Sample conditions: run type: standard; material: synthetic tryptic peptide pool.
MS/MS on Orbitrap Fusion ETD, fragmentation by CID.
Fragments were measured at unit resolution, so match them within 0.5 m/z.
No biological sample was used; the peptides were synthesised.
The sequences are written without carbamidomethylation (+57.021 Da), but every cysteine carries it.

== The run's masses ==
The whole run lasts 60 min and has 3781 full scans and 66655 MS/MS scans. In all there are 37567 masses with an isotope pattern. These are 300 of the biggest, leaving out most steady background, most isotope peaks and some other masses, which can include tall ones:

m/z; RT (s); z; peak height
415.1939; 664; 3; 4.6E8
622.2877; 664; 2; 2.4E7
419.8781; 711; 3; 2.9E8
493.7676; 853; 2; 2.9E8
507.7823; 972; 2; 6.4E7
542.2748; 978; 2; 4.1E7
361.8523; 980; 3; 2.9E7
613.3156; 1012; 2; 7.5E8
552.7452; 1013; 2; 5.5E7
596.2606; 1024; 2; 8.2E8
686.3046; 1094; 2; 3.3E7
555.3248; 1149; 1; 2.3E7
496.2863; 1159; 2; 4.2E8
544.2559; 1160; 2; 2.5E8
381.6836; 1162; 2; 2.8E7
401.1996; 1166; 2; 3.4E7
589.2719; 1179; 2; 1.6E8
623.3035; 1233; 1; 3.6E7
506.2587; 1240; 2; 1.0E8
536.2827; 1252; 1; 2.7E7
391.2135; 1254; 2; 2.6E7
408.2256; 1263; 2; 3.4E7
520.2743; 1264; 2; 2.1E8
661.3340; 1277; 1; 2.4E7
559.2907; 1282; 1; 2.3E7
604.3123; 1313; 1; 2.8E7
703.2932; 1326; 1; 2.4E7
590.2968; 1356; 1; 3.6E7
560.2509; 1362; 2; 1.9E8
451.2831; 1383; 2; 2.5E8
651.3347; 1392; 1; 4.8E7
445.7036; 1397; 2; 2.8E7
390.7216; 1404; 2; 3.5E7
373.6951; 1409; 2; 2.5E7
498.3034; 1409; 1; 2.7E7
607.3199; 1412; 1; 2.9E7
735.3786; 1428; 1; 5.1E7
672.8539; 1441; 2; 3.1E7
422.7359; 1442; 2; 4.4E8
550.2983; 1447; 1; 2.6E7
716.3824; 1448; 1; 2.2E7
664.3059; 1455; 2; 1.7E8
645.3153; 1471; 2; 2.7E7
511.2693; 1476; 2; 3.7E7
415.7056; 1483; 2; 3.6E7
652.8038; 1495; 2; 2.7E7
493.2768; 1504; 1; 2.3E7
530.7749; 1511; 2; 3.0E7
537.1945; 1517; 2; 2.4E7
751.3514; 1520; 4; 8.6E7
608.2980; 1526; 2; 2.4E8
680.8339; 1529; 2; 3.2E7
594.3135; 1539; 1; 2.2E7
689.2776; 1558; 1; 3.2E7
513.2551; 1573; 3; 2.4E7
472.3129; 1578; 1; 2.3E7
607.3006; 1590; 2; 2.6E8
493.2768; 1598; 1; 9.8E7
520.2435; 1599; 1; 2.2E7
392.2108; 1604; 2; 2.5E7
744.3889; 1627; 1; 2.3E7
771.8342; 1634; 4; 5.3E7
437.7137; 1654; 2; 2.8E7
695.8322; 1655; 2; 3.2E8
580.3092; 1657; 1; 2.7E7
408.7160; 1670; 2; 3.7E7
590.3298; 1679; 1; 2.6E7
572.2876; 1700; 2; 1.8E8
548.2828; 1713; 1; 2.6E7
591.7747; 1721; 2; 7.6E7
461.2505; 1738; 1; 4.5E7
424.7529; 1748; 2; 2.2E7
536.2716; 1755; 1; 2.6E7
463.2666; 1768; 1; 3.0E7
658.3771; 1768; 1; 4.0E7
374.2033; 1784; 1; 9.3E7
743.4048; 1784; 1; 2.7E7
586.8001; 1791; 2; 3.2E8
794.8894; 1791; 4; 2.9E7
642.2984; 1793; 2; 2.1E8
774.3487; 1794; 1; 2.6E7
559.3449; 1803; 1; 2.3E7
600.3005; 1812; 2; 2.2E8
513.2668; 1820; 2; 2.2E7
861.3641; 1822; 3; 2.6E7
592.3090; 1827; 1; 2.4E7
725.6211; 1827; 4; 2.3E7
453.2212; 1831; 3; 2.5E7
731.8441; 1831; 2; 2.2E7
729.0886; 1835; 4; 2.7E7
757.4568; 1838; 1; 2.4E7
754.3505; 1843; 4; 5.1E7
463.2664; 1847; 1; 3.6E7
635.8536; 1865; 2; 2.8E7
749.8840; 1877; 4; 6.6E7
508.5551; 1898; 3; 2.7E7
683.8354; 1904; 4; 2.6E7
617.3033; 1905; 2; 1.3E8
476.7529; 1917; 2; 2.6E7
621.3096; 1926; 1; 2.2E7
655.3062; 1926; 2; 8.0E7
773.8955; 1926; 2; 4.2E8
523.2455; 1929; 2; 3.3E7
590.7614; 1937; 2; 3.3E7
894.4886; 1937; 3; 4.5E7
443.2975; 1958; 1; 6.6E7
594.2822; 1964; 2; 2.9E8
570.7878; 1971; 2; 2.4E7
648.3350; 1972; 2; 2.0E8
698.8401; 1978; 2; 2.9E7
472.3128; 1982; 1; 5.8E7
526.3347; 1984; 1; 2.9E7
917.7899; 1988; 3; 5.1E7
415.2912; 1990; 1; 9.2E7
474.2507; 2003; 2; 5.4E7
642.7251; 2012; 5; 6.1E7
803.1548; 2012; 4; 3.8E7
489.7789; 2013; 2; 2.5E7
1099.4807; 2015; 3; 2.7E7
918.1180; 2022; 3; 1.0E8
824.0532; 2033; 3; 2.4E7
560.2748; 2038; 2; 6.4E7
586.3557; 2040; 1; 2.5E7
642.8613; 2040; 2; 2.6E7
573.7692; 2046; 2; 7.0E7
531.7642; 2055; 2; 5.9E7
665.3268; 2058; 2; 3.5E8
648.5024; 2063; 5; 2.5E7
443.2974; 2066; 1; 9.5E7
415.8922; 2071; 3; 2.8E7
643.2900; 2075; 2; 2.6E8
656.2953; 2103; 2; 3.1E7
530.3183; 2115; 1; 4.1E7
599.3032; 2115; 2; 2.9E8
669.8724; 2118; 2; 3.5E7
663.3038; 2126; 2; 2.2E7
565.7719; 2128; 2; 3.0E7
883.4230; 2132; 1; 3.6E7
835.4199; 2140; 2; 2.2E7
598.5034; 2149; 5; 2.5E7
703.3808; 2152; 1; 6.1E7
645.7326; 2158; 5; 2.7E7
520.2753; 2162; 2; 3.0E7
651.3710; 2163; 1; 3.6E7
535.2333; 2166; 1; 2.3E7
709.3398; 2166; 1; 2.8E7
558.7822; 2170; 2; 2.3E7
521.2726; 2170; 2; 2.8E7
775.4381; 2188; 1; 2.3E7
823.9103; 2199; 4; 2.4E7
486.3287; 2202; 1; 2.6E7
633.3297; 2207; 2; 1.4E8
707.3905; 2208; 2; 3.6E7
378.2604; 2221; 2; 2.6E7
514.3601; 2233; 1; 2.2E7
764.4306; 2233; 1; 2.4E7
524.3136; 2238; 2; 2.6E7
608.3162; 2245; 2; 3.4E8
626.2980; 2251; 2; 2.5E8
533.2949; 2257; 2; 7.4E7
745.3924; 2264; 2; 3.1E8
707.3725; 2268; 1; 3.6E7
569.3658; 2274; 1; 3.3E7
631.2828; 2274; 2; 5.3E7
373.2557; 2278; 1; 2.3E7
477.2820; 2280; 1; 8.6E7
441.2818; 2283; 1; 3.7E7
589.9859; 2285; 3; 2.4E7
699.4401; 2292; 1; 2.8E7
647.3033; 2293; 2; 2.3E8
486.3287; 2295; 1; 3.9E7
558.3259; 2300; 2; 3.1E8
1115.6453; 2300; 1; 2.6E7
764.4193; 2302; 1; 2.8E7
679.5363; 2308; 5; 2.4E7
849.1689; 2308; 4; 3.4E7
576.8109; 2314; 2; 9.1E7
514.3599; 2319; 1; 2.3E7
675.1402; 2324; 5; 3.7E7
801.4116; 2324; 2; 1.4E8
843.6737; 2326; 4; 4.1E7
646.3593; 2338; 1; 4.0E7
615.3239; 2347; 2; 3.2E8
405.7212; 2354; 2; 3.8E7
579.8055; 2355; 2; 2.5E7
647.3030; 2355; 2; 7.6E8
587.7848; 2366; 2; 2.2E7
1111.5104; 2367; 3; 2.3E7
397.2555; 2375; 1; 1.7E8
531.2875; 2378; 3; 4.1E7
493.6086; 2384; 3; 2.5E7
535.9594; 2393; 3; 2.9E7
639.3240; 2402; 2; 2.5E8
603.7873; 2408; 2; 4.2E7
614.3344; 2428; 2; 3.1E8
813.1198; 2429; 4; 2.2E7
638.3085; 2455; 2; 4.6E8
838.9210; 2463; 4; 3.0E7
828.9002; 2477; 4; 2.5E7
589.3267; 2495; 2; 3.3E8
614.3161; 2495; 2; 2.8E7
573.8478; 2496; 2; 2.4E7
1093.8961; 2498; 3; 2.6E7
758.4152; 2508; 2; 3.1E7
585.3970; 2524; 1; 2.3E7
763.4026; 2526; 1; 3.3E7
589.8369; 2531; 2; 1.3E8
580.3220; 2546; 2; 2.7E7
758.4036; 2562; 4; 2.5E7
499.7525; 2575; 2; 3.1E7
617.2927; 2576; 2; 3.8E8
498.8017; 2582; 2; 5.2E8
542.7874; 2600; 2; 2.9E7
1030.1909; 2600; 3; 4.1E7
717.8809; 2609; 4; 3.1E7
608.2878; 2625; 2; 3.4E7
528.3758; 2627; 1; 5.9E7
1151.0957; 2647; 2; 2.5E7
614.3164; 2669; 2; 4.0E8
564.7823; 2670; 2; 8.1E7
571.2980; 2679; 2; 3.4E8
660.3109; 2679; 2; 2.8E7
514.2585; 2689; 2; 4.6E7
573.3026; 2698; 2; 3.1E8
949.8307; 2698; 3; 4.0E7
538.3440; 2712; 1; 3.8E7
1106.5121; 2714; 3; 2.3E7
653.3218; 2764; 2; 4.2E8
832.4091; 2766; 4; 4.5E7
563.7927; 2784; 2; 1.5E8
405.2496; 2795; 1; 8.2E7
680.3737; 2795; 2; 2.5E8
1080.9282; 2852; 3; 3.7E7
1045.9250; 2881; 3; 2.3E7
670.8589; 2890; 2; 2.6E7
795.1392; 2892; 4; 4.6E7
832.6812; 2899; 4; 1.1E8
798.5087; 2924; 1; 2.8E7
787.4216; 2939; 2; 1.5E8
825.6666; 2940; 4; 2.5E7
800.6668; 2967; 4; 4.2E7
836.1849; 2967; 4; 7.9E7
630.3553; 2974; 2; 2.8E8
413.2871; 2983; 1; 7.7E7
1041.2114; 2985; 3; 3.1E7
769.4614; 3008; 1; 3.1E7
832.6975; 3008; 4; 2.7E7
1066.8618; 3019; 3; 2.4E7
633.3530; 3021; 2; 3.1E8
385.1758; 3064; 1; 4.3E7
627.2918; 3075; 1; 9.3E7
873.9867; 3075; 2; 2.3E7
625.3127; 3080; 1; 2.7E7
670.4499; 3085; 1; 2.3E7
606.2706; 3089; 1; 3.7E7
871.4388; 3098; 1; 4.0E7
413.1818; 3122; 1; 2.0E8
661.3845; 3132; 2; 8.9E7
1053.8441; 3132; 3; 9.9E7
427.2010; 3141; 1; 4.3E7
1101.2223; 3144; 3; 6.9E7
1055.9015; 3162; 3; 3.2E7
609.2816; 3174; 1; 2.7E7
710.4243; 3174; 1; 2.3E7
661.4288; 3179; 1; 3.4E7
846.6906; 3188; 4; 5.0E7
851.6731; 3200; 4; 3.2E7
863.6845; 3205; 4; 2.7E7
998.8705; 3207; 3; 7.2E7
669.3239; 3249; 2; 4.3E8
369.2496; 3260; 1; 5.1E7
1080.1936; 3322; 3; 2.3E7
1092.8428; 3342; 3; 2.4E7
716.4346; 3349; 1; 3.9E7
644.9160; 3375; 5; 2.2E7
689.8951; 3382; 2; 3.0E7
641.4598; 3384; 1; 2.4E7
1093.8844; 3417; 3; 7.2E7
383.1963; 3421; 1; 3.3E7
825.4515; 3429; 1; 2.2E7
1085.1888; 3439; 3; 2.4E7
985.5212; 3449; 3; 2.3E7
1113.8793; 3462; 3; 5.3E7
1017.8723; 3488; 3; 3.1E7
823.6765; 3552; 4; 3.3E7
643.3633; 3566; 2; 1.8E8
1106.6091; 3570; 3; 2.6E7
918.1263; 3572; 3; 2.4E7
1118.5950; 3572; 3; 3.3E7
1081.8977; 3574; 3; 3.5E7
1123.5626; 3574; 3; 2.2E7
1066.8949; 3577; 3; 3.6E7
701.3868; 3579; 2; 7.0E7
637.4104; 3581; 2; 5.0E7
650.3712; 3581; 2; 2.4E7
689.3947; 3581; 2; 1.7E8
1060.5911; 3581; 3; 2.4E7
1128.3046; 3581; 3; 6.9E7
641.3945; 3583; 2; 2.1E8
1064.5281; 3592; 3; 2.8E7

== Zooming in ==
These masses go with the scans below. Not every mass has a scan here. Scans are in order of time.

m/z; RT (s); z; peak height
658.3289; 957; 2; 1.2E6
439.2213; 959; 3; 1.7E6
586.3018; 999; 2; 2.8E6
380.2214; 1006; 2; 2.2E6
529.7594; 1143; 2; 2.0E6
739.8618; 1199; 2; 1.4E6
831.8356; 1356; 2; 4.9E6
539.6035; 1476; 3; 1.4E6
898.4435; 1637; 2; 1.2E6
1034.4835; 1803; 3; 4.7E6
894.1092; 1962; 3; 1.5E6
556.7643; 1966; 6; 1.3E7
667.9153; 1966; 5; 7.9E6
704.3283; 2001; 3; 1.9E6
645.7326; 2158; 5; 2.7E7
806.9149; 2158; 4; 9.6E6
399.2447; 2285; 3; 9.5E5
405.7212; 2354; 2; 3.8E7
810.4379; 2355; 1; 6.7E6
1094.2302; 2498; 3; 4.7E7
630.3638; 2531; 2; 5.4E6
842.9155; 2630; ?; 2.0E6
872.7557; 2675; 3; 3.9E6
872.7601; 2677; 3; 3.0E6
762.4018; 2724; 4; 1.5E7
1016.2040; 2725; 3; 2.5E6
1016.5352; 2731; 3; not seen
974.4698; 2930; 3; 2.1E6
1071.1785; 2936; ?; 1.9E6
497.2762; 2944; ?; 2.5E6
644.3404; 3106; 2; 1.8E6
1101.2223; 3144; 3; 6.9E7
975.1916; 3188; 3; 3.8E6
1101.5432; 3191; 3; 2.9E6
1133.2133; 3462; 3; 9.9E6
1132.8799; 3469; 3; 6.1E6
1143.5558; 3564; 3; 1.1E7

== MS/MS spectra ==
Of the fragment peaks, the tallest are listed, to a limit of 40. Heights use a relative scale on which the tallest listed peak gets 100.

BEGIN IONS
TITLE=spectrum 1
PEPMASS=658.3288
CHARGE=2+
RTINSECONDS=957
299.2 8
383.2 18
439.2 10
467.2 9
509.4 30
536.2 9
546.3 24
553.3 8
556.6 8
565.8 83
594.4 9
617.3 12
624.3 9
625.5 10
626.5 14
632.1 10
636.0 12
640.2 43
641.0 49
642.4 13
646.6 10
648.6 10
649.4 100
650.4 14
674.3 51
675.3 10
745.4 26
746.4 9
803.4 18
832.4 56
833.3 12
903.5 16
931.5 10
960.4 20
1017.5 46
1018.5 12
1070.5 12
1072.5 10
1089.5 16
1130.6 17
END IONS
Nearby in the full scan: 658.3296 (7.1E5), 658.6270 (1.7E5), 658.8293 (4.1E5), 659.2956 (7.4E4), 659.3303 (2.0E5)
Peak annotations:
383.2,y3
546.3,y4
617.3,y5
674.3,y6
745.4,y7
832.4,y8
903.5,y9
960.4,y10
1017.5,y11
509.4,y11^2
1130.6,y12
565.8,y12^2
299.2,b3
642.4,b8
1070.5,b12
467.2,b6-NH3
553.3,b7-H2O
624.3,b8-H2O
649.4,p-H2O^2
675.3,y6 isotope
746.4,y7 isotope
833.3,y8 isotope
1018.5,y11 isotope
First choice: GQLGGASAGAYHAR
Match probability: 99%

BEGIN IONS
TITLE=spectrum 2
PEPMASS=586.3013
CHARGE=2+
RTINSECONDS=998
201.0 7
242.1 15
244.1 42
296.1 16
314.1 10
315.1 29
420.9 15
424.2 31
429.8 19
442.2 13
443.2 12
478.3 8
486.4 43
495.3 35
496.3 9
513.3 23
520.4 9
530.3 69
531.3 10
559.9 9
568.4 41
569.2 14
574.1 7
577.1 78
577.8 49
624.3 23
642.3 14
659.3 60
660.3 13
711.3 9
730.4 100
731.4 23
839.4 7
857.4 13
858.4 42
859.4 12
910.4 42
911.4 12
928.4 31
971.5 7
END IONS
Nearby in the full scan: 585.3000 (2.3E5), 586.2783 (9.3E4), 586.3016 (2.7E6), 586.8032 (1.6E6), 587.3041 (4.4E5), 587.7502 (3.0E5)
Peak annotations:
244.1,y2
315.1,y3
443.2,y4
530.3,y5
659.3,y6
730.4,y7
858.4,y8
429.8,y8^2
971.5,y9
486.4,y9^2
201.0,b2
314.1,b3
442.2,b4
513.3,b5
642.3,b6
857.4,b8
928.4,b9
420.9,y8-H2O^2
296.1,b3-H2O
424.2,b4-H2O
495.3,b5-H2O
624.3,b6-H2O
711.3,b7-H2O
839.4,b8-H2O
910.4,b9-H2O
577.1,p-H2O^2
496.3,b5-H2O isotope
531.3,y5 isotope
660.3,y6 isotope
731.4,y7 isotope
859.4,y8 isotope
First choice: EALQAESQAPK
Match probability: 99%

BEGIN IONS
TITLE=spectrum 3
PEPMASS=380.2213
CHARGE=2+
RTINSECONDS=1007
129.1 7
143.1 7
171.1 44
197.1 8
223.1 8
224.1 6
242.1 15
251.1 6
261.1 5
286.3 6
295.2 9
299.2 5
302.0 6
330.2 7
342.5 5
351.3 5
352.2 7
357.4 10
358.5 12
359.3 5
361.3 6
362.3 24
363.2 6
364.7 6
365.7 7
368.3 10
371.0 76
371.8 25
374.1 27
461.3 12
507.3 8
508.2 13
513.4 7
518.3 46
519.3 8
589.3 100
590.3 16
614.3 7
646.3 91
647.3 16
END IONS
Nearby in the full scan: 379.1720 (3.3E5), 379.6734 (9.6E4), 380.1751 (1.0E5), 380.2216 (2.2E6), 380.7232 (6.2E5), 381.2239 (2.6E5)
Peak annotations:
261.1,y2
374.1,y3
461.3,y4
518.3,y5
589.3,y6
295.2,y6^2
646.3,y7
171.1,b2
242.1,b3
299.2,b4
129.1,y1-H2O
368.3,b5-H2O
143.1,a2
371.0,p-H2O^2
519.3,y5 isotope
590.3,y6 isotope
647.3,y7 isotope
First choice: LGAGSLNK
Match probability: 99%

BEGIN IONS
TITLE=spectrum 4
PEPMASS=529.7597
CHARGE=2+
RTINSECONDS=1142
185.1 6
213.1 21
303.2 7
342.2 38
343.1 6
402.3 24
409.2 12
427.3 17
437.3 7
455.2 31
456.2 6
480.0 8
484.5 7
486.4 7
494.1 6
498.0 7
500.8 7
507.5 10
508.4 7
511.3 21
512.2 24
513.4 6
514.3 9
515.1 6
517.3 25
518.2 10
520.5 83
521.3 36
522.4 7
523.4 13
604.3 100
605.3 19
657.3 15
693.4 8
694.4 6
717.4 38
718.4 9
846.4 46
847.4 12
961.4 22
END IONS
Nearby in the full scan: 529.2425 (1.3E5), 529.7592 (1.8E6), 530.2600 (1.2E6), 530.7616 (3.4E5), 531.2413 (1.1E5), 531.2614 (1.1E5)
Peak annotations:
303.2,y2
402.3,y3
517.3,y4
604.3,y5
717.4,y6
846.4,y7
961.4,y8
213.1,b2
342.2,b3
455.2,b4
657.3,b6
437.3,b4-H2O
185.1,a2
427.3,a4
520.5,p-H2O^2
456.2,b4 isotope
518.2,y4 isotope
605.3,y5 isotope
718.4,y6 isotope
847.4,y7 isotope
First choice: PDEISDVQR
Match probability: 99%

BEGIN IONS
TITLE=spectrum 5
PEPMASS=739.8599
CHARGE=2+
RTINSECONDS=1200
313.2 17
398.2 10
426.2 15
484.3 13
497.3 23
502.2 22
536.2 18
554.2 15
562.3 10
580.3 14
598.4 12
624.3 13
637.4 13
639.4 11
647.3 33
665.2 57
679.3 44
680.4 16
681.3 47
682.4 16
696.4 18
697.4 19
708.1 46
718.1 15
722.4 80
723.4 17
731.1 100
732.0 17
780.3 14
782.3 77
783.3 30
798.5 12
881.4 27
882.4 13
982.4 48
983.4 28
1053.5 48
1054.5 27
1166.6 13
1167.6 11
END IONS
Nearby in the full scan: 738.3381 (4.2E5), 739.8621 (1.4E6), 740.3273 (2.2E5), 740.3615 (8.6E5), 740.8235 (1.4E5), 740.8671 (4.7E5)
Peak annotations:
624.3,y5
681.3,y6
782.3,y7
881.4,y8
982.4,y9
1053.5,y10
1166.6,y11
313.2,b3
426.2,b4
497.3,b5
598.4,b6
697.4,b7
798.5,b8
580.3,b6-H2O
679.3,b7-H2O
780.3,b8-H2O
398.2,a4
731.1,p-H2O^2
682.4,y6 isotope
783.3,y7 isotope
882.4,y8 isotope
983.4,y9 isotope
1054.5,y10 isotope
1167.6,y11 isotope
First choice: PSQIATVTGNM(ox)ESK
Match probability: 99%

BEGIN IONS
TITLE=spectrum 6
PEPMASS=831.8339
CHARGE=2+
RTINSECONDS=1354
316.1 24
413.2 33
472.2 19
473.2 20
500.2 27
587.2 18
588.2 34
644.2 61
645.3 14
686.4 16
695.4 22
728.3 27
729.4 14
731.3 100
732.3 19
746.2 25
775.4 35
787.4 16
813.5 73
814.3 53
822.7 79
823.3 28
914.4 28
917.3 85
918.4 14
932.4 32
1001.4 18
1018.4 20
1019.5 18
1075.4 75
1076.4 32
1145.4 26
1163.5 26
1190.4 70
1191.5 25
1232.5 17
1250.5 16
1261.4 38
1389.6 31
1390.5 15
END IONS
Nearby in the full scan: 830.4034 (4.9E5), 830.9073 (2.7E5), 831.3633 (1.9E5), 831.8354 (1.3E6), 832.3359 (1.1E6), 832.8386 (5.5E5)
Peak annotations:
316.1,y2
413.2,y3
500.2,y4
587.2,y5
644.2,y6
731.3,y7
917.3,y8
1018.4,y9
1075.4,y10
1190.4,y11
1261.4,y12
1389.6,y13
695.4,y13^2
775.4,y14^2
473.2,b4
588.2,b5
645.3,b6
746.2,b7
932.4,b8
1163.5,b11
1250.5,b12
686.4,y13-H2O^2
728.3,b7-H2O
914.4,b8-H2O
1001.4,b9-H2O
1145.4,b11-H2O
1232.5,b12-H2O
822.7,p-H2O^2
729.4,b7-H2O isotope
732.3,y7 isotope
918.4,y8 isotope
1191.5,y11 isotope
1390.5,y13 isotope
First choice: ICQADGTWSGSSPHC
Match probability: 99%

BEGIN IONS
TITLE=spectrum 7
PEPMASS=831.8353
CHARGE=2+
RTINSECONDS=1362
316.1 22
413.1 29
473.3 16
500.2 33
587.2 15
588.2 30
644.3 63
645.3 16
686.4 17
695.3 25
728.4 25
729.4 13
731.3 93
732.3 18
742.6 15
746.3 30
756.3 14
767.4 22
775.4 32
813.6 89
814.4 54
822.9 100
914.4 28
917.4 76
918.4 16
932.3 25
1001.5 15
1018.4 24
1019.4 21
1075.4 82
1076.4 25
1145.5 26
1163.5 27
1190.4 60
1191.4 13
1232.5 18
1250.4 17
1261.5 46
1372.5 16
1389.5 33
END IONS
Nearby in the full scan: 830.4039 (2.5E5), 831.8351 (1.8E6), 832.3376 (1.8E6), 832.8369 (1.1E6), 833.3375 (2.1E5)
Same precursor as scan 6 and at about the same time. Recurring here: that scan's y8, y9, y10, y11, y12, y13, y13^2 and y14^2.
Peak annotations:
316.1,y2
413.1,y3
500.2,y4
587.2,y5
644.3,y6
731.3,y7
917.4,y8
1018.4,y9
1075.4,y10
1190.4,y11
1261.5,y12
1389.5,y13
695.3,y13^2
775.4,y14^2
473.3,b4
588.2,b5
746.3,b7
932.3,b8
1163.5,b11
1250.4,b12
1372.5,y13-NH3
686.4,y13-H2O^2
728.4,b7-H2O
914.4,b8-H2O
1001.5,b9-H2O
1145.5,b11-H2O
1232.5,b12-H2O
822.9,p-H2O^2
729.4,b7-H2O isotope
732.3,y7 isotope
918.4,y8 isotope
1191.4,y11 isotope
First choice: ICQADGTWSGSSPHC
Match probability: 99%

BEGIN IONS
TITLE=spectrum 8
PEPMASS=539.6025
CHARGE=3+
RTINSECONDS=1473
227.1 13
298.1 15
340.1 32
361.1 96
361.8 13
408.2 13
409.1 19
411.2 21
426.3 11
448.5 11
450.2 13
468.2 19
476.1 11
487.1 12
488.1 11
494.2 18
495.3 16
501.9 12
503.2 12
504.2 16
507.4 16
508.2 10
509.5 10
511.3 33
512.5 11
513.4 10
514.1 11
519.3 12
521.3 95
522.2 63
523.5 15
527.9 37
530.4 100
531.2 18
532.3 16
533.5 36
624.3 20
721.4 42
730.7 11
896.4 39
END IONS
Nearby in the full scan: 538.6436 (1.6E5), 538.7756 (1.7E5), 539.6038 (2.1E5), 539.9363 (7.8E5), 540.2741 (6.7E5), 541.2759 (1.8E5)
Peak annotations:
624.3,y5
721.4,y6
361.1,y6^2
494.2,b5
896.4,b8
533.5,p-H2O^3
First choice: GVSHLCLEPPNTHR
Match probability: 90%

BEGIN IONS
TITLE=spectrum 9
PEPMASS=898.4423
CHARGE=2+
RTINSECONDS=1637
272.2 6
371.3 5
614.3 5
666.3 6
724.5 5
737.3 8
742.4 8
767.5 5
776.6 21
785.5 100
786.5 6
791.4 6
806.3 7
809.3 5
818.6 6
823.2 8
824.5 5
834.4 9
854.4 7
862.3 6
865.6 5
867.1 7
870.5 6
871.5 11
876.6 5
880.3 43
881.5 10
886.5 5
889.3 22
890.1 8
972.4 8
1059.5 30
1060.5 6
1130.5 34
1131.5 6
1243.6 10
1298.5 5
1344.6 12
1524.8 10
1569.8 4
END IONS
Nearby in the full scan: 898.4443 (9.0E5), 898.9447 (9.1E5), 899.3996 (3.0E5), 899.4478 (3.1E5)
Peak annotations:
272.2,y2
371.3,y3
614.3,y5
742.4,y6
871.5,y7
972.4,y8
1059.5,y9
1130.5,y10
1243.6,y11
1344.6,y12
1569.8,y14
785.5,y14^2
666.3,b6
737.3,b7
1524.8,b14
724.5,y6-H2O
854.4,y7-NH3
776.6,y14-H2O^2
806.3,b8-H2O
889.3,p-H2O^2
1060.5,y9 isotope
1131.5,y10 isotope
First choice: PEPQTLASTEQNEVPR
Match probability: 99%

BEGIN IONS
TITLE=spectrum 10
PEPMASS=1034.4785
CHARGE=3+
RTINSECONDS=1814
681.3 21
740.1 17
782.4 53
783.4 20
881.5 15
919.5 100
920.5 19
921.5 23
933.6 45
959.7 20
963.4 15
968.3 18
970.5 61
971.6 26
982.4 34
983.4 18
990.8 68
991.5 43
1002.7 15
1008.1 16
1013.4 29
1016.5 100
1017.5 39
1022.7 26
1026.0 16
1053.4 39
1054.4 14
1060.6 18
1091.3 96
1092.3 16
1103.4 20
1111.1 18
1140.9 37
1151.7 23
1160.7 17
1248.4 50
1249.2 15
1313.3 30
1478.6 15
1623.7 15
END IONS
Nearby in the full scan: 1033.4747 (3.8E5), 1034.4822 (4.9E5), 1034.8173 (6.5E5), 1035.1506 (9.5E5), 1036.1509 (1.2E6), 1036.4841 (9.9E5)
Compared with scan 5, the neutral mass is about 1622.71 Da heavier. Recurring here: scan 5's y6, y7, y8, y9 and y10.
Peak annotations:
681.3,y6
782.4,y7
881.5,y8
982.4,y9
1053.4,y10
740.1,y14^2
933.6,y18^2
990.8,y19^2
1091.3,y21^2
1140.9,y22^2
1248.4,y24^2
921.5,b8
1623.7,b15
968.3,b18^2
1060.6,b20^2
1111.1,b21^2
1160.7,b22^2
1151.7,b22-H2O^2
1478.6,y14 or b28^2
983.4,y9 isotope
1054.4,y10 isotope
First choice: YDAQESQVSLDGRSSPSQIATVTGNM(ox)ESK
Match probability: 99%

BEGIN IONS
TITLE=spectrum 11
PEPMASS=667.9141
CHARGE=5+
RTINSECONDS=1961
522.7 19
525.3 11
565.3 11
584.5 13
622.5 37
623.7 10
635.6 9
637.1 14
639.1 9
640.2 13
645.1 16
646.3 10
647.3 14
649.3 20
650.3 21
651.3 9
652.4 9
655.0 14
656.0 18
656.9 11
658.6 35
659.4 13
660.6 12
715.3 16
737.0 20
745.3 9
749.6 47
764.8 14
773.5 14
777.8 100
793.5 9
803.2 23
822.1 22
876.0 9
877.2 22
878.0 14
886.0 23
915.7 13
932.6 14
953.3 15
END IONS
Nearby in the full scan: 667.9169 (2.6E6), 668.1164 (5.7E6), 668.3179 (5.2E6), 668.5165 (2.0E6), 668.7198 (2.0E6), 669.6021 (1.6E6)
Peak annotations:
525.3,y4
640.2,y5
822.1,y14^2
876.0,b16^2
932.6,b17^2
First choice: DILHLAEHDGTHPEQGLYTCAAEHDLHQK
Match probability: 90%

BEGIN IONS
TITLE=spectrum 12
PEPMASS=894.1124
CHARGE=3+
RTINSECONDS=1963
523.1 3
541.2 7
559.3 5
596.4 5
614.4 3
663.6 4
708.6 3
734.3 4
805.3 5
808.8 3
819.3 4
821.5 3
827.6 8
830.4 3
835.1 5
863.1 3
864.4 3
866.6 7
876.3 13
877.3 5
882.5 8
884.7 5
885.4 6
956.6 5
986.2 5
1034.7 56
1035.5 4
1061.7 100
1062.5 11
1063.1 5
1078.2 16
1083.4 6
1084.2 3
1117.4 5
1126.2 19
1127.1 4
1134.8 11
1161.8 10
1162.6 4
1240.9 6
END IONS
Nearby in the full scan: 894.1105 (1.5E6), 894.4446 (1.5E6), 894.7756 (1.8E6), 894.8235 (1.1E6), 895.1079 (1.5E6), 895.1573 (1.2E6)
Peak annotations:
663.6,y14^2
835.1,y19^2
956.6,y21^2
1061.7,y23^2
1161.8,y25^2
559.3,b6
First choice: EGTAEAPLENGGGGDSGAGALERGVAPIK
Match probability: 90%

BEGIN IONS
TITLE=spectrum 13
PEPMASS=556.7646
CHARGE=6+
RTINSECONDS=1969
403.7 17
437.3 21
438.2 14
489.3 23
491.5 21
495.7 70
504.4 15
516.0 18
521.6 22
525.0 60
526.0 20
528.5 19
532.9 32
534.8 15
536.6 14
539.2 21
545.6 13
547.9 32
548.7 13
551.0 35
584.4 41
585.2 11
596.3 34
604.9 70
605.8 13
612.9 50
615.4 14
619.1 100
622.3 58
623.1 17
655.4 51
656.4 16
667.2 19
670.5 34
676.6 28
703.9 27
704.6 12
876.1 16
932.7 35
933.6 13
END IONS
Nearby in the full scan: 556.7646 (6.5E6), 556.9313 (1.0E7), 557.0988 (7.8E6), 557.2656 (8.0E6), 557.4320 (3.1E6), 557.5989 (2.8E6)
Peak annotations:
489.3,y8^2
604.9,y10^2
655.4,y11^2
670.5,b12^2
876.1,b16^2
584.4,b16^3
932.7,b17^2
676.6,b18^3
First choice: DILHLAEHDGTHPEQGLYTCAAEHDLHQK
Match probability: 90%

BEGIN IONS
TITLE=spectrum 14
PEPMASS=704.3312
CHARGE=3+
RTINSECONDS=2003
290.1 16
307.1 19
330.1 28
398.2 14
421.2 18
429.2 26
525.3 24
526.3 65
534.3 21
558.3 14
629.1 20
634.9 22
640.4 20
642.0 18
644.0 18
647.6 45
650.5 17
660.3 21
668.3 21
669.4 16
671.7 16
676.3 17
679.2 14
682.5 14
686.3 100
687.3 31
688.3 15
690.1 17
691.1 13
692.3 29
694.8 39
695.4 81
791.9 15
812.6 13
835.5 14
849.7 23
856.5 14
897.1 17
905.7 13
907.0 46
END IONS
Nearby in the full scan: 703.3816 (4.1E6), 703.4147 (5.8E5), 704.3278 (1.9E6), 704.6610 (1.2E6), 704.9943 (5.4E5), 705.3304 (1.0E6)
Peak annotations:
849.7,y13^2
907.0,y14^2
647.6,y15^3
897.1,b15^2
525.3,b5-H2O
526.3,b5-NH3
First choice: GLKDESLAYIYHCQNHY
Match probability: 20%
Close rivals: STPAPTSITSFTTSATMEPPS (confidence 5%)
Different peptides fit this precursor.

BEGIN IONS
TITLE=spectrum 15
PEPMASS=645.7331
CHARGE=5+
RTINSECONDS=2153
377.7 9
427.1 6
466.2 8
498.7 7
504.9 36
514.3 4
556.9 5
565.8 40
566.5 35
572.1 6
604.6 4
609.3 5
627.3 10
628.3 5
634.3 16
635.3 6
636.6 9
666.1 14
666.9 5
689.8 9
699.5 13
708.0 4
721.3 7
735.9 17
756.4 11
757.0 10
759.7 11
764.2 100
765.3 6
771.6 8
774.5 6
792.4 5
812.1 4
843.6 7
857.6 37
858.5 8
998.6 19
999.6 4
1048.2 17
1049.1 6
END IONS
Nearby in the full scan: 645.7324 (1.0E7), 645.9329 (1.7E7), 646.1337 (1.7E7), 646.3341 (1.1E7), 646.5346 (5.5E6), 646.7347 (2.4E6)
Peak annotations:
466.2,y4
634.3,y6
721.3,y7
792.4,y8
565.8,y11^2
708.0,y14^2
756.4,y15^2
504.9,y15^3
764.2,b14^2
857.6,b15^2
998.6,b18^2
666.1,b18^3
1048.2,b19^2
635.3,y6 isotope
First choice: TALSNSPHSRYLAEWPQGVPQLASPAPGHR
Match probability: 90%

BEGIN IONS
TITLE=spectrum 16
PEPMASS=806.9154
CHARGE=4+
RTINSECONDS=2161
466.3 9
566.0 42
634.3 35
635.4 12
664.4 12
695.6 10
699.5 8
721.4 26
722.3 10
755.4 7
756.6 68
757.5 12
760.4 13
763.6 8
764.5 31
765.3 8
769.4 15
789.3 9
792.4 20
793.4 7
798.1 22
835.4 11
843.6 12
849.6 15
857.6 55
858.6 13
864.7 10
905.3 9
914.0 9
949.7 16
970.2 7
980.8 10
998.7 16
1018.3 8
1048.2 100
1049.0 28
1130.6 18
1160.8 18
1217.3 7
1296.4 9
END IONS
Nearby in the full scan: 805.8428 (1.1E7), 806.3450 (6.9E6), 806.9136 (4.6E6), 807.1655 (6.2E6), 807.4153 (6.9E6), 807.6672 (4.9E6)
Same neutral mass as scan 15, at another charge and at about the same time. Shared peaks include that scan's b18^2, b19^2, y4, y6, y7, y8, y11^2 and y15^2.
Peak annotations:
466.3,y4
634.3,y6
721.4,y7
792.4,y8
1130.6,y11
566.0,y11^2
756.6,y15^2
849.6,y16^2
914.0,y17^2
949.7,y18^2
980.8,y27^3
1018.3,y28^3
664.4,b12^2
764.5,b14^2
857.6,b15^2
970.2,b17^2
998.7,b18^2
1048.2,b19^2
1160.8,b21^2
1217.3,b22^2
1296.4,b24^2
864.7,b24^3
755.4,b14-H2O^2
635.4,y6 isotope
722.3,y7 isotope
793.4,y8 isotope
First choice: TALSNSPHSRYLAEWPQGVPQLASPAPGHR
Match probability: 90%

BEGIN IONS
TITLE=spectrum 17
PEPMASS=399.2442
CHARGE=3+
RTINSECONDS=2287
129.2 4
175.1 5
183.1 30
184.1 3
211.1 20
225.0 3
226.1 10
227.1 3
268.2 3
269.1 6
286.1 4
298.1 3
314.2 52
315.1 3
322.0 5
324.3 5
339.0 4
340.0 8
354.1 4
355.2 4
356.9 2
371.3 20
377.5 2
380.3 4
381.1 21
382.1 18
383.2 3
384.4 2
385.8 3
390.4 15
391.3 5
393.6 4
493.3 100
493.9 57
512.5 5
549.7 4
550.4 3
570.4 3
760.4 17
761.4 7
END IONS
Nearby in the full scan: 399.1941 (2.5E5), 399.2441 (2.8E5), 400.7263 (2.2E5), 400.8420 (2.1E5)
Peak annotations:
175.1,y1
322.0,y2
760.4,y6
493.3,y8^2
211.1,b2
183.1,a2
381.1,b7^2 or y6^2
First choice: PIPKPDLIFR
Match probability: 99%

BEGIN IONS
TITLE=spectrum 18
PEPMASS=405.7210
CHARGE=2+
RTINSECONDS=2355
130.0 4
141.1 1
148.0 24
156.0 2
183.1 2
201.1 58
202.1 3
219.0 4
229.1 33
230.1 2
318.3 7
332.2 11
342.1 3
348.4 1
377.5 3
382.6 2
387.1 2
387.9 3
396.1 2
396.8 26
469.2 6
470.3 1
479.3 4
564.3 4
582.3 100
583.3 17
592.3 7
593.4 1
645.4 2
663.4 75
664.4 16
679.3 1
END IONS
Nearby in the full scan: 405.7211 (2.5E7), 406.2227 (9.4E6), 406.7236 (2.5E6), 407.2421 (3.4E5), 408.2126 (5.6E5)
Peak annotations:
148.0,y1
219.0,y2
332.2,y3
469.2,y4
582.3,y5
229.1,b2
342.1,b3
479.3,b4
592.3,b5
663.4,b6
130.0,y1-H2O
564.3,y5-H2O
645.4,b6-H2O
201.1,a2
396.8,p-H2O^2
470.3,y4 isotope
583.3,y5 isotope
593.4,b5 isotope
664.4,b6 isotope
First choice: DILHLAE
Match probability: 99%

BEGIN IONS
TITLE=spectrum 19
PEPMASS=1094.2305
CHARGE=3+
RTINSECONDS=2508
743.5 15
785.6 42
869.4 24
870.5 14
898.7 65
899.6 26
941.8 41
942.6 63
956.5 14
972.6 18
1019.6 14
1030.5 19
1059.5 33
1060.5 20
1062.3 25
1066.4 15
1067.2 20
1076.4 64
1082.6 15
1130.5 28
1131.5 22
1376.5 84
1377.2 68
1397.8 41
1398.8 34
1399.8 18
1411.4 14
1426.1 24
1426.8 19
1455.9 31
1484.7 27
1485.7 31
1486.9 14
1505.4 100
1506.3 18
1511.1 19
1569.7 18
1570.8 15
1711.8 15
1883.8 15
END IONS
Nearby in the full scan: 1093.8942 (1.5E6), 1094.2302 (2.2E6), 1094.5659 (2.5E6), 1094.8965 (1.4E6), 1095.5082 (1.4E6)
Peak annotations:
972.6,y8
1059.5,y9
1130.5,y10
1569.7,y14
785.6,y14^2
898.7,y16^2
941.8,y17^2
1376.5,y25^2
1426.1,y26^2
1511.1,y28^2
1485.7,b14
743.5,b14^2
1711.8,b16
1019.6,b19^2
1076.4,b20^2
1455.9,b27^2
1505.4,b28^2
1067.2,b20-H2O^2
1060.5,y9 isotope
1131.5,y10 isotope
1486.9,b14 isotope
1570.8,y14 isotope
First choice: MQAVVPLN(deam)KMTAISPEPQTLASTEQNEVPR
Match probability: 40%
Close rivals: MQ(deam)AVVPLNKMTAISPEPQTLASTEQNEVPR (confidence 15%); MQAVVPLNKMTAISPEPQ(deam)TLASTEQNEVPR (confidence 15%); MQAVVPLNKMTAISPEPQTLASTEQNEVPR via the M+1 peak (confidence 10%)

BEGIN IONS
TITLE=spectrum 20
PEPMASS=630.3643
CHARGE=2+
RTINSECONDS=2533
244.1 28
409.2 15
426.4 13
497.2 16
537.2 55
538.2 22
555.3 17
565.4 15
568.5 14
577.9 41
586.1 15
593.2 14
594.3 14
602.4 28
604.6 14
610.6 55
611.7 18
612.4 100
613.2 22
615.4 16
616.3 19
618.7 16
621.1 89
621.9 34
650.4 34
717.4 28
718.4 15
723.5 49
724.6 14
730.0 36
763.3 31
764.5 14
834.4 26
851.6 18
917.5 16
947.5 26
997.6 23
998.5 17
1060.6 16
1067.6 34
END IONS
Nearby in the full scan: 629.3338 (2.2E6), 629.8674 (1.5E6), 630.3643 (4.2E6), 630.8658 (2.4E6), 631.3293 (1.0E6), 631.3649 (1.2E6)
Peak annotations:
537.2,y5
650.4,y6
763.3,y7
834.4,y8
947.5,y9
1060.6,y10
497.2,b5
723.5,b7
851.6,b8
1067.6,b10
577.9,b11^2
593.2,b6-NH3
409.2,b4-NH3 or y4
426.4,b4 or b8^2
621.1,p-H2O^2
538.2,y5 isotope
724.6,b7 isotope
764.5,y7 isotope
First choice: AQILALLKSESS
Match probability: 99%

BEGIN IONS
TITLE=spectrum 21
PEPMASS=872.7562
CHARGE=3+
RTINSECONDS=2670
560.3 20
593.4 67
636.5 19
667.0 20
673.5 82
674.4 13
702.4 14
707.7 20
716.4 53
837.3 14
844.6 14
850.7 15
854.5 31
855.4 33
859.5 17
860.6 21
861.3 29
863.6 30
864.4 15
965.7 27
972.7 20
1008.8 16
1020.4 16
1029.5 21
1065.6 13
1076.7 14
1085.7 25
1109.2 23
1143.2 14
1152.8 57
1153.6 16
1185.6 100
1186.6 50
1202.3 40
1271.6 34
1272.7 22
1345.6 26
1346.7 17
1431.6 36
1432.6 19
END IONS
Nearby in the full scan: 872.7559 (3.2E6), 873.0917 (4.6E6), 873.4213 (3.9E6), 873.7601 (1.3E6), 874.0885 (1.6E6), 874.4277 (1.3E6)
Peak annotations:
560.3,y5
859.5,y7
1185.6,y10
593.4,y10^2
1345.6,y11
965.7,y16^2
1008.8,y17^2
1065.6,y18^2
1109.2,y19^2
1152.8,y20^2
1202.3,y21^2
1271.6,b12
636.5,b12^2
1431.6,b13
716.4,b13^2
972.7,b17^2
1085.7,b19^2
1076.7,b19-H2O^2
673.5,y11^2 or y6
1186.6,y10 isotope
1272.7,b12 isotope
1346.7,y11 isotope
1432.6,b13 isotope
First choice: VNVSSLSGHNYLCPNDWLLNEGK
Match probability: 99%

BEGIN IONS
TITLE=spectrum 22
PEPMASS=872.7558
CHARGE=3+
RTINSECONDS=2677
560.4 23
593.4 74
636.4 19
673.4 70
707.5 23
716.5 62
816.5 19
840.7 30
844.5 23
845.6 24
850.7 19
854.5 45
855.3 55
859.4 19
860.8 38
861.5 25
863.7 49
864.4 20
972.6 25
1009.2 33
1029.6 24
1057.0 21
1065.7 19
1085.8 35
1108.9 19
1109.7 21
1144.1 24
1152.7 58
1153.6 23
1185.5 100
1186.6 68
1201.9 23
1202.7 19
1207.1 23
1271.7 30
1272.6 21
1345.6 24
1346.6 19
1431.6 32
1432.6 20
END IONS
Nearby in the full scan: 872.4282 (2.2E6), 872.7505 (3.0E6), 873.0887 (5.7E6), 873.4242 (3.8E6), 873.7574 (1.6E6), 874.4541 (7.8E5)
The same precursor as scan 21 and at about the same time. Shared peaks include that scan's y10, y10^2, y11, y17^2, y18^2, y19^2, y20^2 and y21^2.
Peak annotations:
560.4,y5
673.4,y6
859.4,y7
1185.5,y10
593.4,y10^2
1345.6,y11
1009.2,y17^2
1065.7,y18^2
1108.9,y19^2
1152.7,y20^2
1201.9,y21^2
1271.7,b12
636.4,b12^2
1431.6,b13
716.5,b13^2
972.6,b17^2
1085.8,b19^2
1207.1,b21^2
864.4,b9-NH3
707.5,b13-H2O^2
1186.6,y10 isotope
1272.6,b12 isotope
1346.6,y11 isotope
1432.6,b13 isotope
First choice: VNVSSLSGHNYLCPNDWLLNEGK
Match probability: 99%

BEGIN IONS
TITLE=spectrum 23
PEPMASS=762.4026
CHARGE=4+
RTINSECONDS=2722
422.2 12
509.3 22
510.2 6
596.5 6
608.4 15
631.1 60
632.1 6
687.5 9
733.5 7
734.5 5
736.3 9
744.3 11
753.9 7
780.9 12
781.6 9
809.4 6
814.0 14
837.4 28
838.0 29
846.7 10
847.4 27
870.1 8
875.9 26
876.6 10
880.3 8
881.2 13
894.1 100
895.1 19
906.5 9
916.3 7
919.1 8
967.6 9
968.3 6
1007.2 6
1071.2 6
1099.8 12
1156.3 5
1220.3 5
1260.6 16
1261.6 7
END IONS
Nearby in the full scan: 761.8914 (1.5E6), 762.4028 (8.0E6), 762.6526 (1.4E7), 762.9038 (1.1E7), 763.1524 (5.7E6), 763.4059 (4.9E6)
Peak annotations:
422.2,y3
509.3,y4
608.4,y5
736.3,y6
906.5,y8
1260.6,y11
631.1,y11^2
687.5,y12^2
744.3,y13^2
780.9,b14^2
837.4,b15^2
894.1,b16^2
1007.2,b18^2
1071.2,b19^2
1099.8,b20^2
1156.3,b21^2
1220.3,b22^2
814.0,b22^3
846.7,b23^3
875.9,b24^3
967.6,b26^3
510.2,y4 isotope
1261.6,y11 isotope
First choice: TARHSVLSSYLTEDILPEQGLQVSFQK
Match probability: 90%

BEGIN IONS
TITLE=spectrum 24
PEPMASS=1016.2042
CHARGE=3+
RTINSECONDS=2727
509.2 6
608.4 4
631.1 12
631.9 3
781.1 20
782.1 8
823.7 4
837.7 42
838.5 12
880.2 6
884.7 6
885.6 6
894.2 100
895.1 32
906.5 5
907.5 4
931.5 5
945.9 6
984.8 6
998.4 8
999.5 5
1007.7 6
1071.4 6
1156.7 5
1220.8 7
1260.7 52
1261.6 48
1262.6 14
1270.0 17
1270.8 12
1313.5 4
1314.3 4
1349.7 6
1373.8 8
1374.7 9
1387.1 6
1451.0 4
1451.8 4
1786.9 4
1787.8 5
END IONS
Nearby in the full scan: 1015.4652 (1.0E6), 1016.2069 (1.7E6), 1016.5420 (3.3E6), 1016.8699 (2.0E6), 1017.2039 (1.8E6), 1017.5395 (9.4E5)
The same neutral mass as scan 23, at another charge and at about the same time. The peaks in common include scan 23's b15^2, b16^2, b19^2, y4, y5, y8, y11 and y11^2.
Peak annotations:
509.2,y4
608.4,y5
906.5,y8
1260.7,y11
631.1,y11^2
1373.8,y12
781.1,b14^2
837.7,b15^2
1786.9,b16
894.2,b16^2
1071.4,b19^2
1270.0,b23^2
1313.5,b24^2
1451.0,b26^2
1261.6,y11 isotope
1787.8,b16 isotope
First choice: TARHSVLSSYLTEDILPEQGLQVSFQK
Match probability: 90%

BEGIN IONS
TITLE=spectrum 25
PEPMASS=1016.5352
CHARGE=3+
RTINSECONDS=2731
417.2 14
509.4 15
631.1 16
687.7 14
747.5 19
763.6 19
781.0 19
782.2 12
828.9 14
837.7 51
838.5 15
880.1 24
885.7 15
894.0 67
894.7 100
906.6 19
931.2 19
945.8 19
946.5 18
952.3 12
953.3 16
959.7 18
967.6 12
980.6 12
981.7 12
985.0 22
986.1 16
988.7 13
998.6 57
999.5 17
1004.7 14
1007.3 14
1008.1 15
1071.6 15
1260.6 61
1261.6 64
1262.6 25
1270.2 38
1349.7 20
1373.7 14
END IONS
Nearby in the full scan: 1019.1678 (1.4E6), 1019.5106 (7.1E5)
Peak annotations:
509.4,y4
906.6,y8
1260.6,y11
631.1,y11^2
1373.7,y12
687.7,y12^2
781.0,b14^2
837.7,b15^2
894.0,b16^2
1007.3,b18^2
747.5,b7-H2O
First choice: TARHSVLSSYLTEDILPEQGLQVSFQK via the M+1 peak
Match probability: 55%

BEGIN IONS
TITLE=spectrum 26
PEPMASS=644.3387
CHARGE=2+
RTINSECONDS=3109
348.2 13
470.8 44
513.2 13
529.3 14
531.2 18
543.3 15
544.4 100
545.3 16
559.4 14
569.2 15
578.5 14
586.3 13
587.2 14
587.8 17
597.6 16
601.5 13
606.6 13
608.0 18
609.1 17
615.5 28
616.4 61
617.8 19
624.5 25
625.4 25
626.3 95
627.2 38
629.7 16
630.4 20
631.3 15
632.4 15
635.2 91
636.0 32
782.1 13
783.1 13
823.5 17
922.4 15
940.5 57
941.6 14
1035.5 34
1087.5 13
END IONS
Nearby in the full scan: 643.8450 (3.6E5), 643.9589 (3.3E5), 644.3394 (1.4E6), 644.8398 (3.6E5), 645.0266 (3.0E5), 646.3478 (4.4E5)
Peak annotations:
569.2,y5
626.3,y6
940.5,y9
470.8,y9^2
1087.5,y10
544.4,y10^2
587.8,y11^2
348.2,b3
922.4,y9-H2O
531.2,b5-H2O
635.2,p-H2O^2
627.2,y6 isotope
941.6,y9 isotope
First choice: ISFSNLGGVHKE
Match probability: 85%

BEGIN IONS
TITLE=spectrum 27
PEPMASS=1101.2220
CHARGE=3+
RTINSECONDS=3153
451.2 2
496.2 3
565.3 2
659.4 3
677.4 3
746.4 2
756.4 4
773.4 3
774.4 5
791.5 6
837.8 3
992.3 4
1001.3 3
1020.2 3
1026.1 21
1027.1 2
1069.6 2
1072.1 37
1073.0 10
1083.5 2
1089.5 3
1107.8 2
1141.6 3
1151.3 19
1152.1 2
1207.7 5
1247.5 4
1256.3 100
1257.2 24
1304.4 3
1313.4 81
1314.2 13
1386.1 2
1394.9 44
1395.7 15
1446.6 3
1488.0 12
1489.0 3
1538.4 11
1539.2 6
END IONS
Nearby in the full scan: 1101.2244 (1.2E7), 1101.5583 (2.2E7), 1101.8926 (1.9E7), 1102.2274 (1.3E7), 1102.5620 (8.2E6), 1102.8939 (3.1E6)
Peak annotations:
1247.5,y11
1446.6,y13
1072.1,y19^2
1151.3,y21^2
1207.7,y22^2
1256.3,y23^2
1313.4,y24^2
1394.9,y25^2
1488.0,y26^2
1538.4,y27^2
1026.1,y27^3
677.4,b5
791.5,b6
1001.3,b8
496.2,b4-H2O
659.4,b5-H2O
774.4,b6-NH3
1141.6,b10-H2O
First choice: LITWYNPLSAPELELDQAGENSVANWRSK
Match probability: 99%

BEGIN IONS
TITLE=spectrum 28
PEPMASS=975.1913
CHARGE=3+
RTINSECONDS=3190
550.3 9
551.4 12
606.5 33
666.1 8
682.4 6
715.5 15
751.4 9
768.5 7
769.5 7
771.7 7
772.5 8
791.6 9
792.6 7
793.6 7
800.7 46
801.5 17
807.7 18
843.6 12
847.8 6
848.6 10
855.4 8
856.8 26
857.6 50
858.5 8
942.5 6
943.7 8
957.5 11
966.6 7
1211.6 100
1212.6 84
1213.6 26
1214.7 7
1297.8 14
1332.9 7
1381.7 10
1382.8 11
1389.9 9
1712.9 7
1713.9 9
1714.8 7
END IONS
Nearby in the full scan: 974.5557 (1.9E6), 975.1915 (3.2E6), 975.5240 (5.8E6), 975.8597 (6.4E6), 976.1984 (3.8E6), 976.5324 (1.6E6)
Peak annotations:
768.5,y7
855.4,y8
942.5,y9
1211.6,y12
606.5,y12^2
1381.7,y14
666.1,b13^2
715.5,b14^2
771.7,b15^2
800.7,b16^2
1712.9,b17
856.8,b17^2
1332.9,b27^2
682.4,y14-H2O^2
791.6,b16-H2O^2
751.4,y7-NH3 or b8-H2O
1212.6,y12 isotope
1713.9,b17 isotope
First choice: LGHGAFGEVYEGLVIGLPGDSSPLQVAIK
Match probability: 90%

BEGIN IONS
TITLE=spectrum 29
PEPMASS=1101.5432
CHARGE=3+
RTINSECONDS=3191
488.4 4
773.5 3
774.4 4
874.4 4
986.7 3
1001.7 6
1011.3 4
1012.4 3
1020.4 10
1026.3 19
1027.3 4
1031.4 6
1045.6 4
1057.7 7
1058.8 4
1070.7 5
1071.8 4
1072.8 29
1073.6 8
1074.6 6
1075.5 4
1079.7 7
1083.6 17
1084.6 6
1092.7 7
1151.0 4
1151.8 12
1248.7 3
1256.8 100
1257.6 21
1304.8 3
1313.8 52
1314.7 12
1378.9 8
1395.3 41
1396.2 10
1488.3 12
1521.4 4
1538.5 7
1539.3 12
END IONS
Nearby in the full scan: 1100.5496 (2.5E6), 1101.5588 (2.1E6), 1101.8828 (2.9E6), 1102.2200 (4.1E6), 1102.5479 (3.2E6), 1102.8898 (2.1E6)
Peak annotations:
1248.7,y11
1072.8,y19^2
1151.8,y21^2
1313.8,y24^2
1395.3,y25^2
1488.3,y26^2
1026.3,y27^3
1001.7,b8
1045.6,y9-NH3
1304.8,y24-H2O^2
1020.4,y27-H2O^3
774.4,b6-NH3
1070.7,b9-H2O
1256.8,y23^2 or b11
1071.8,b9-H2O isotope
First choice: LITWYNPLSAPELELDQAGEN(deam)SVANWRSK
Match probability: 35%
Close rivals: LITWYNPLSAPELELDQAGENSVAN(deam)WRSK (confidence 35%); LITWYNPLSAPELELDQ(deam)AGENSVANWRSK (confidence 5%)
Positional isomers that this scan does not fully resolve.

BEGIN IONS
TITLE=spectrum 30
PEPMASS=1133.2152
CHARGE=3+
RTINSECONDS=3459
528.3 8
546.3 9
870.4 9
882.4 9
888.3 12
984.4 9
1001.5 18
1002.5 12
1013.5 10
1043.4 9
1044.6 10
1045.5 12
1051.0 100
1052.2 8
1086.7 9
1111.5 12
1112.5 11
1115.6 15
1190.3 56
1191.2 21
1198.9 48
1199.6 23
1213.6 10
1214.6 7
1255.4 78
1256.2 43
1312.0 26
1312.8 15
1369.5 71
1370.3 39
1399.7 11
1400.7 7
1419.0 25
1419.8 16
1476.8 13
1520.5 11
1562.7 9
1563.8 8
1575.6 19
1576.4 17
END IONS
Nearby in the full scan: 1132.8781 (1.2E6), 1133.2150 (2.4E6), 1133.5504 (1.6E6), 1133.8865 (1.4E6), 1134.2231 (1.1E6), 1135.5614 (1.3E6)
Peak annotations:
546.3,y5
1013.5,y9
1213.6,y11
1399.7,y12
1562.7,y13
1198.9,y20^2
1255.4,y21^2
1312.0,y22^2
1369.5,y23^2
1419.0,y24^2
1575.6,y27^2
1051.0,y27^3
888.3,b8
1001.5,b9
528.3,y5-H2O
870.4,b8-H2O
1111.5,b10-H2O
1002.5,b9 isotope
1214.6,y11 isotope
1400.7,y12 isotope
1563.8,y13 isotope
First choice: CSPTDVDILQPSFNFLYWSLHQTTPSSQK via the M+1 peak
Match probability: 60%
Close rivals: CSPTDVDILQPSFN(deam)FLYWSLHQTTPSSQK (confidence 15%); CSPTDVDILQPSFNFLYWSLHQ(deam)TTPSSQK (confidence 10%)

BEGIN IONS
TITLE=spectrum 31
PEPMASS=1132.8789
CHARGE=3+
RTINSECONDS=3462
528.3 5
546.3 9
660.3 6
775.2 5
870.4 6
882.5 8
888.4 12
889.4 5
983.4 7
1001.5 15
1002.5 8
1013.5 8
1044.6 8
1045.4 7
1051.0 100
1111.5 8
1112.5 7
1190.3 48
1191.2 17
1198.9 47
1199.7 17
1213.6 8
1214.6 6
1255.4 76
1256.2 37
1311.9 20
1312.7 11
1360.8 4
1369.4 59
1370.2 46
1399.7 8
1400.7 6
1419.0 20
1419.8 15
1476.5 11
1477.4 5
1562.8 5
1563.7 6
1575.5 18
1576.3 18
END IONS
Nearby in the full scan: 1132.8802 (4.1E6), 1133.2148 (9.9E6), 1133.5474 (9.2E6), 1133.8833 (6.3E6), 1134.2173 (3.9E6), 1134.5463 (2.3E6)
Peak annotations:
546.3,y5
1013.5,y9
1213.6,y11
1399.7,y12
1562.8,y13
1198.9,y20^2
1255.4,y21^2
1311.9,y22^2
1369.4,y23^2
1419.0,y24^2
1476.5,y25^2
1575.5,y27^2
1051.0,y27^3
660.3,b6
775.2,b7
888.4,b8
1001.5,b9
528.3,y5-H2O
870.4,b8-H2O
983.4,b9-H2O
1111.5,b10-H2O
889.4,b8 isotope
1002.5,b9 isotope
1214.6,y11 isotope
1400.7,y12 isotope
First choice: CSPTDVDILQPSFNFLYWSLHQTTPSSQK
Match probability: 90%

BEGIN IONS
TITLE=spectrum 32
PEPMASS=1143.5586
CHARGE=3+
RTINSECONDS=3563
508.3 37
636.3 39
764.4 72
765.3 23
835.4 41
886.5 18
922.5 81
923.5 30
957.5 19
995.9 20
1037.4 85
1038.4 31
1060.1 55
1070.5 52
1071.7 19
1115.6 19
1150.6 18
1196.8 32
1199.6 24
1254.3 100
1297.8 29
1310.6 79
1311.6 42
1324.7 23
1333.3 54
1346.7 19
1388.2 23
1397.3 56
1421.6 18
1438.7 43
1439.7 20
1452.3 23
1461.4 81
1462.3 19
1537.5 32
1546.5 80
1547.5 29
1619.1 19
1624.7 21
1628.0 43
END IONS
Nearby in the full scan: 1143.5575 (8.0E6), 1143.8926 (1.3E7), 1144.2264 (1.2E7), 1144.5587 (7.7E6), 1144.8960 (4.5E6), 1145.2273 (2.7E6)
Peak annotations:
508.3,y4
636.3,y5
764.4,y6
835.4,y7
922.5,y8
1037.4,y9
1150.6,y10
1310.6,y11
1438.7,y12
1624.7,y13
1115.6,y18^2
886.5,b8
957.5,b9
1070.5,b10
1199.6,b11
1346.7,b12
995.9,b17^2
1060.1,b18^2
1196.8,b20^2
1254.3,b21^2
1297.8,b22^2
1333.3,b23^2
1397.3,b24^2
1461.4,b25^2
1546.5,b27^2
1628.0,b28^2
1421.6,y12-NH3
1388.2,b24-H2O^2
1452.3,b25-H2O^2
1619.1,b28-H2O^2 or b28-NH3^2
765.3,y6 isotope
923.5,y8 isotope
1038.4,y9 isotope
1071.7,b10 isotope
1311.6,y11 isotope
1439.7,y12 isotope
First choice: GPLTFRDVAIEFSLEEWQCLDSAQQGLYR
Match probability: 99%

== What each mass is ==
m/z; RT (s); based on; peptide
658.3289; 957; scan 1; GQLGGASAGAYHAR
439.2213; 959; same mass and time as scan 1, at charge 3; GQLGGASAGAYHAR
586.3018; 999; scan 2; EALQAESQAPK
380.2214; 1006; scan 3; LGAGSLNK
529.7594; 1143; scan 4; PDEISDVQR
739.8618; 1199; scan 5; PSQIATVTGNM(ox)ESK
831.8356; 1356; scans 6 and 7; ICQADGTWSGSSPHC
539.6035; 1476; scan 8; GVSHLCLEPPNTHR
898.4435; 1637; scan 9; PEPQTLASTEQNEVPR
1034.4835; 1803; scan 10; YDAQESQVSLDGRSSPSQIATVTGNM(ox)ESK
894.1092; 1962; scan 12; EGTAEAPLENGGGGDSGAGALERGVAPIK
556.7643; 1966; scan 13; DILHLAEHDGTHPEQGLYTCAAEHDLHQK
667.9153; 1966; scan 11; DILHLAEHDGTHPEQGLYTCAAEHDLHQK
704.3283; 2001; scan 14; GLKDESLAYIYHCQNHY (only a guess)
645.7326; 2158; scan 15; TALSNSPHSRYLAEWPQGVPQLASPAPGHR
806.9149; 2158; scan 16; TALSNSPHSRYLAEWPQGVPQLASPAPGHR
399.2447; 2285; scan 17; PIPKPDLIFR
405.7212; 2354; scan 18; DILHLAE
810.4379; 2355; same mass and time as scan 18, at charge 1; DILHLAE
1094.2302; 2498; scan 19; MQAVVPLN(deam)KMTAISPEPQTLASTEQNEVPR (only a guess)
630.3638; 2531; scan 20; AQILALLKSESS
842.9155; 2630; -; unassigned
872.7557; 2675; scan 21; VNVSSLSGHNYLCPNDWLLNEGK
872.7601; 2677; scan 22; VNVSSLSGHNYLCPNDWLLNEGK
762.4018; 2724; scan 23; TARHSVLSSYLTEDILPEQGLQVSFQK
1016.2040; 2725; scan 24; TARHSVLSSYLTEDILPEQGLQVSFQK
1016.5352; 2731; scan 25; TARHSVLSSYLTEDILPEQGLQVSFQK via the M+1 peak (uncertain)
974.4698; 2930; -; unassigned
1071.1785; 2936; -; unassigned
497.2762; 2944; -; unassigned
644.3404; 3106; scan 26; ISFSNLGGVHKE
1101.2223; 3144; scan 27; LITWYNPLSAPELELDQAGENSVANWRSK
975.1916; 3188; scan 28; LGHGAFGEVYEGLVIGLPGDSSPLQVAIK
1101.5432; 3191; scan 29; LITWYNPLSAPELELDQAGEN(deam)SVANWRSK (only a guess)
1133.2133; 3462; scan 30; CSPTDVDILQPSFNFLYWSLHQTTPSSQK via the M+1 peak (uncertain)
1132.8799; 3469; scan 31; CSPTDVDILQPSFNFLYWSLHQTTPSSQK
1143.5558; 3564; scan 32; GPLTFRDVAIEFSLEEWQCLDSAQQGLYR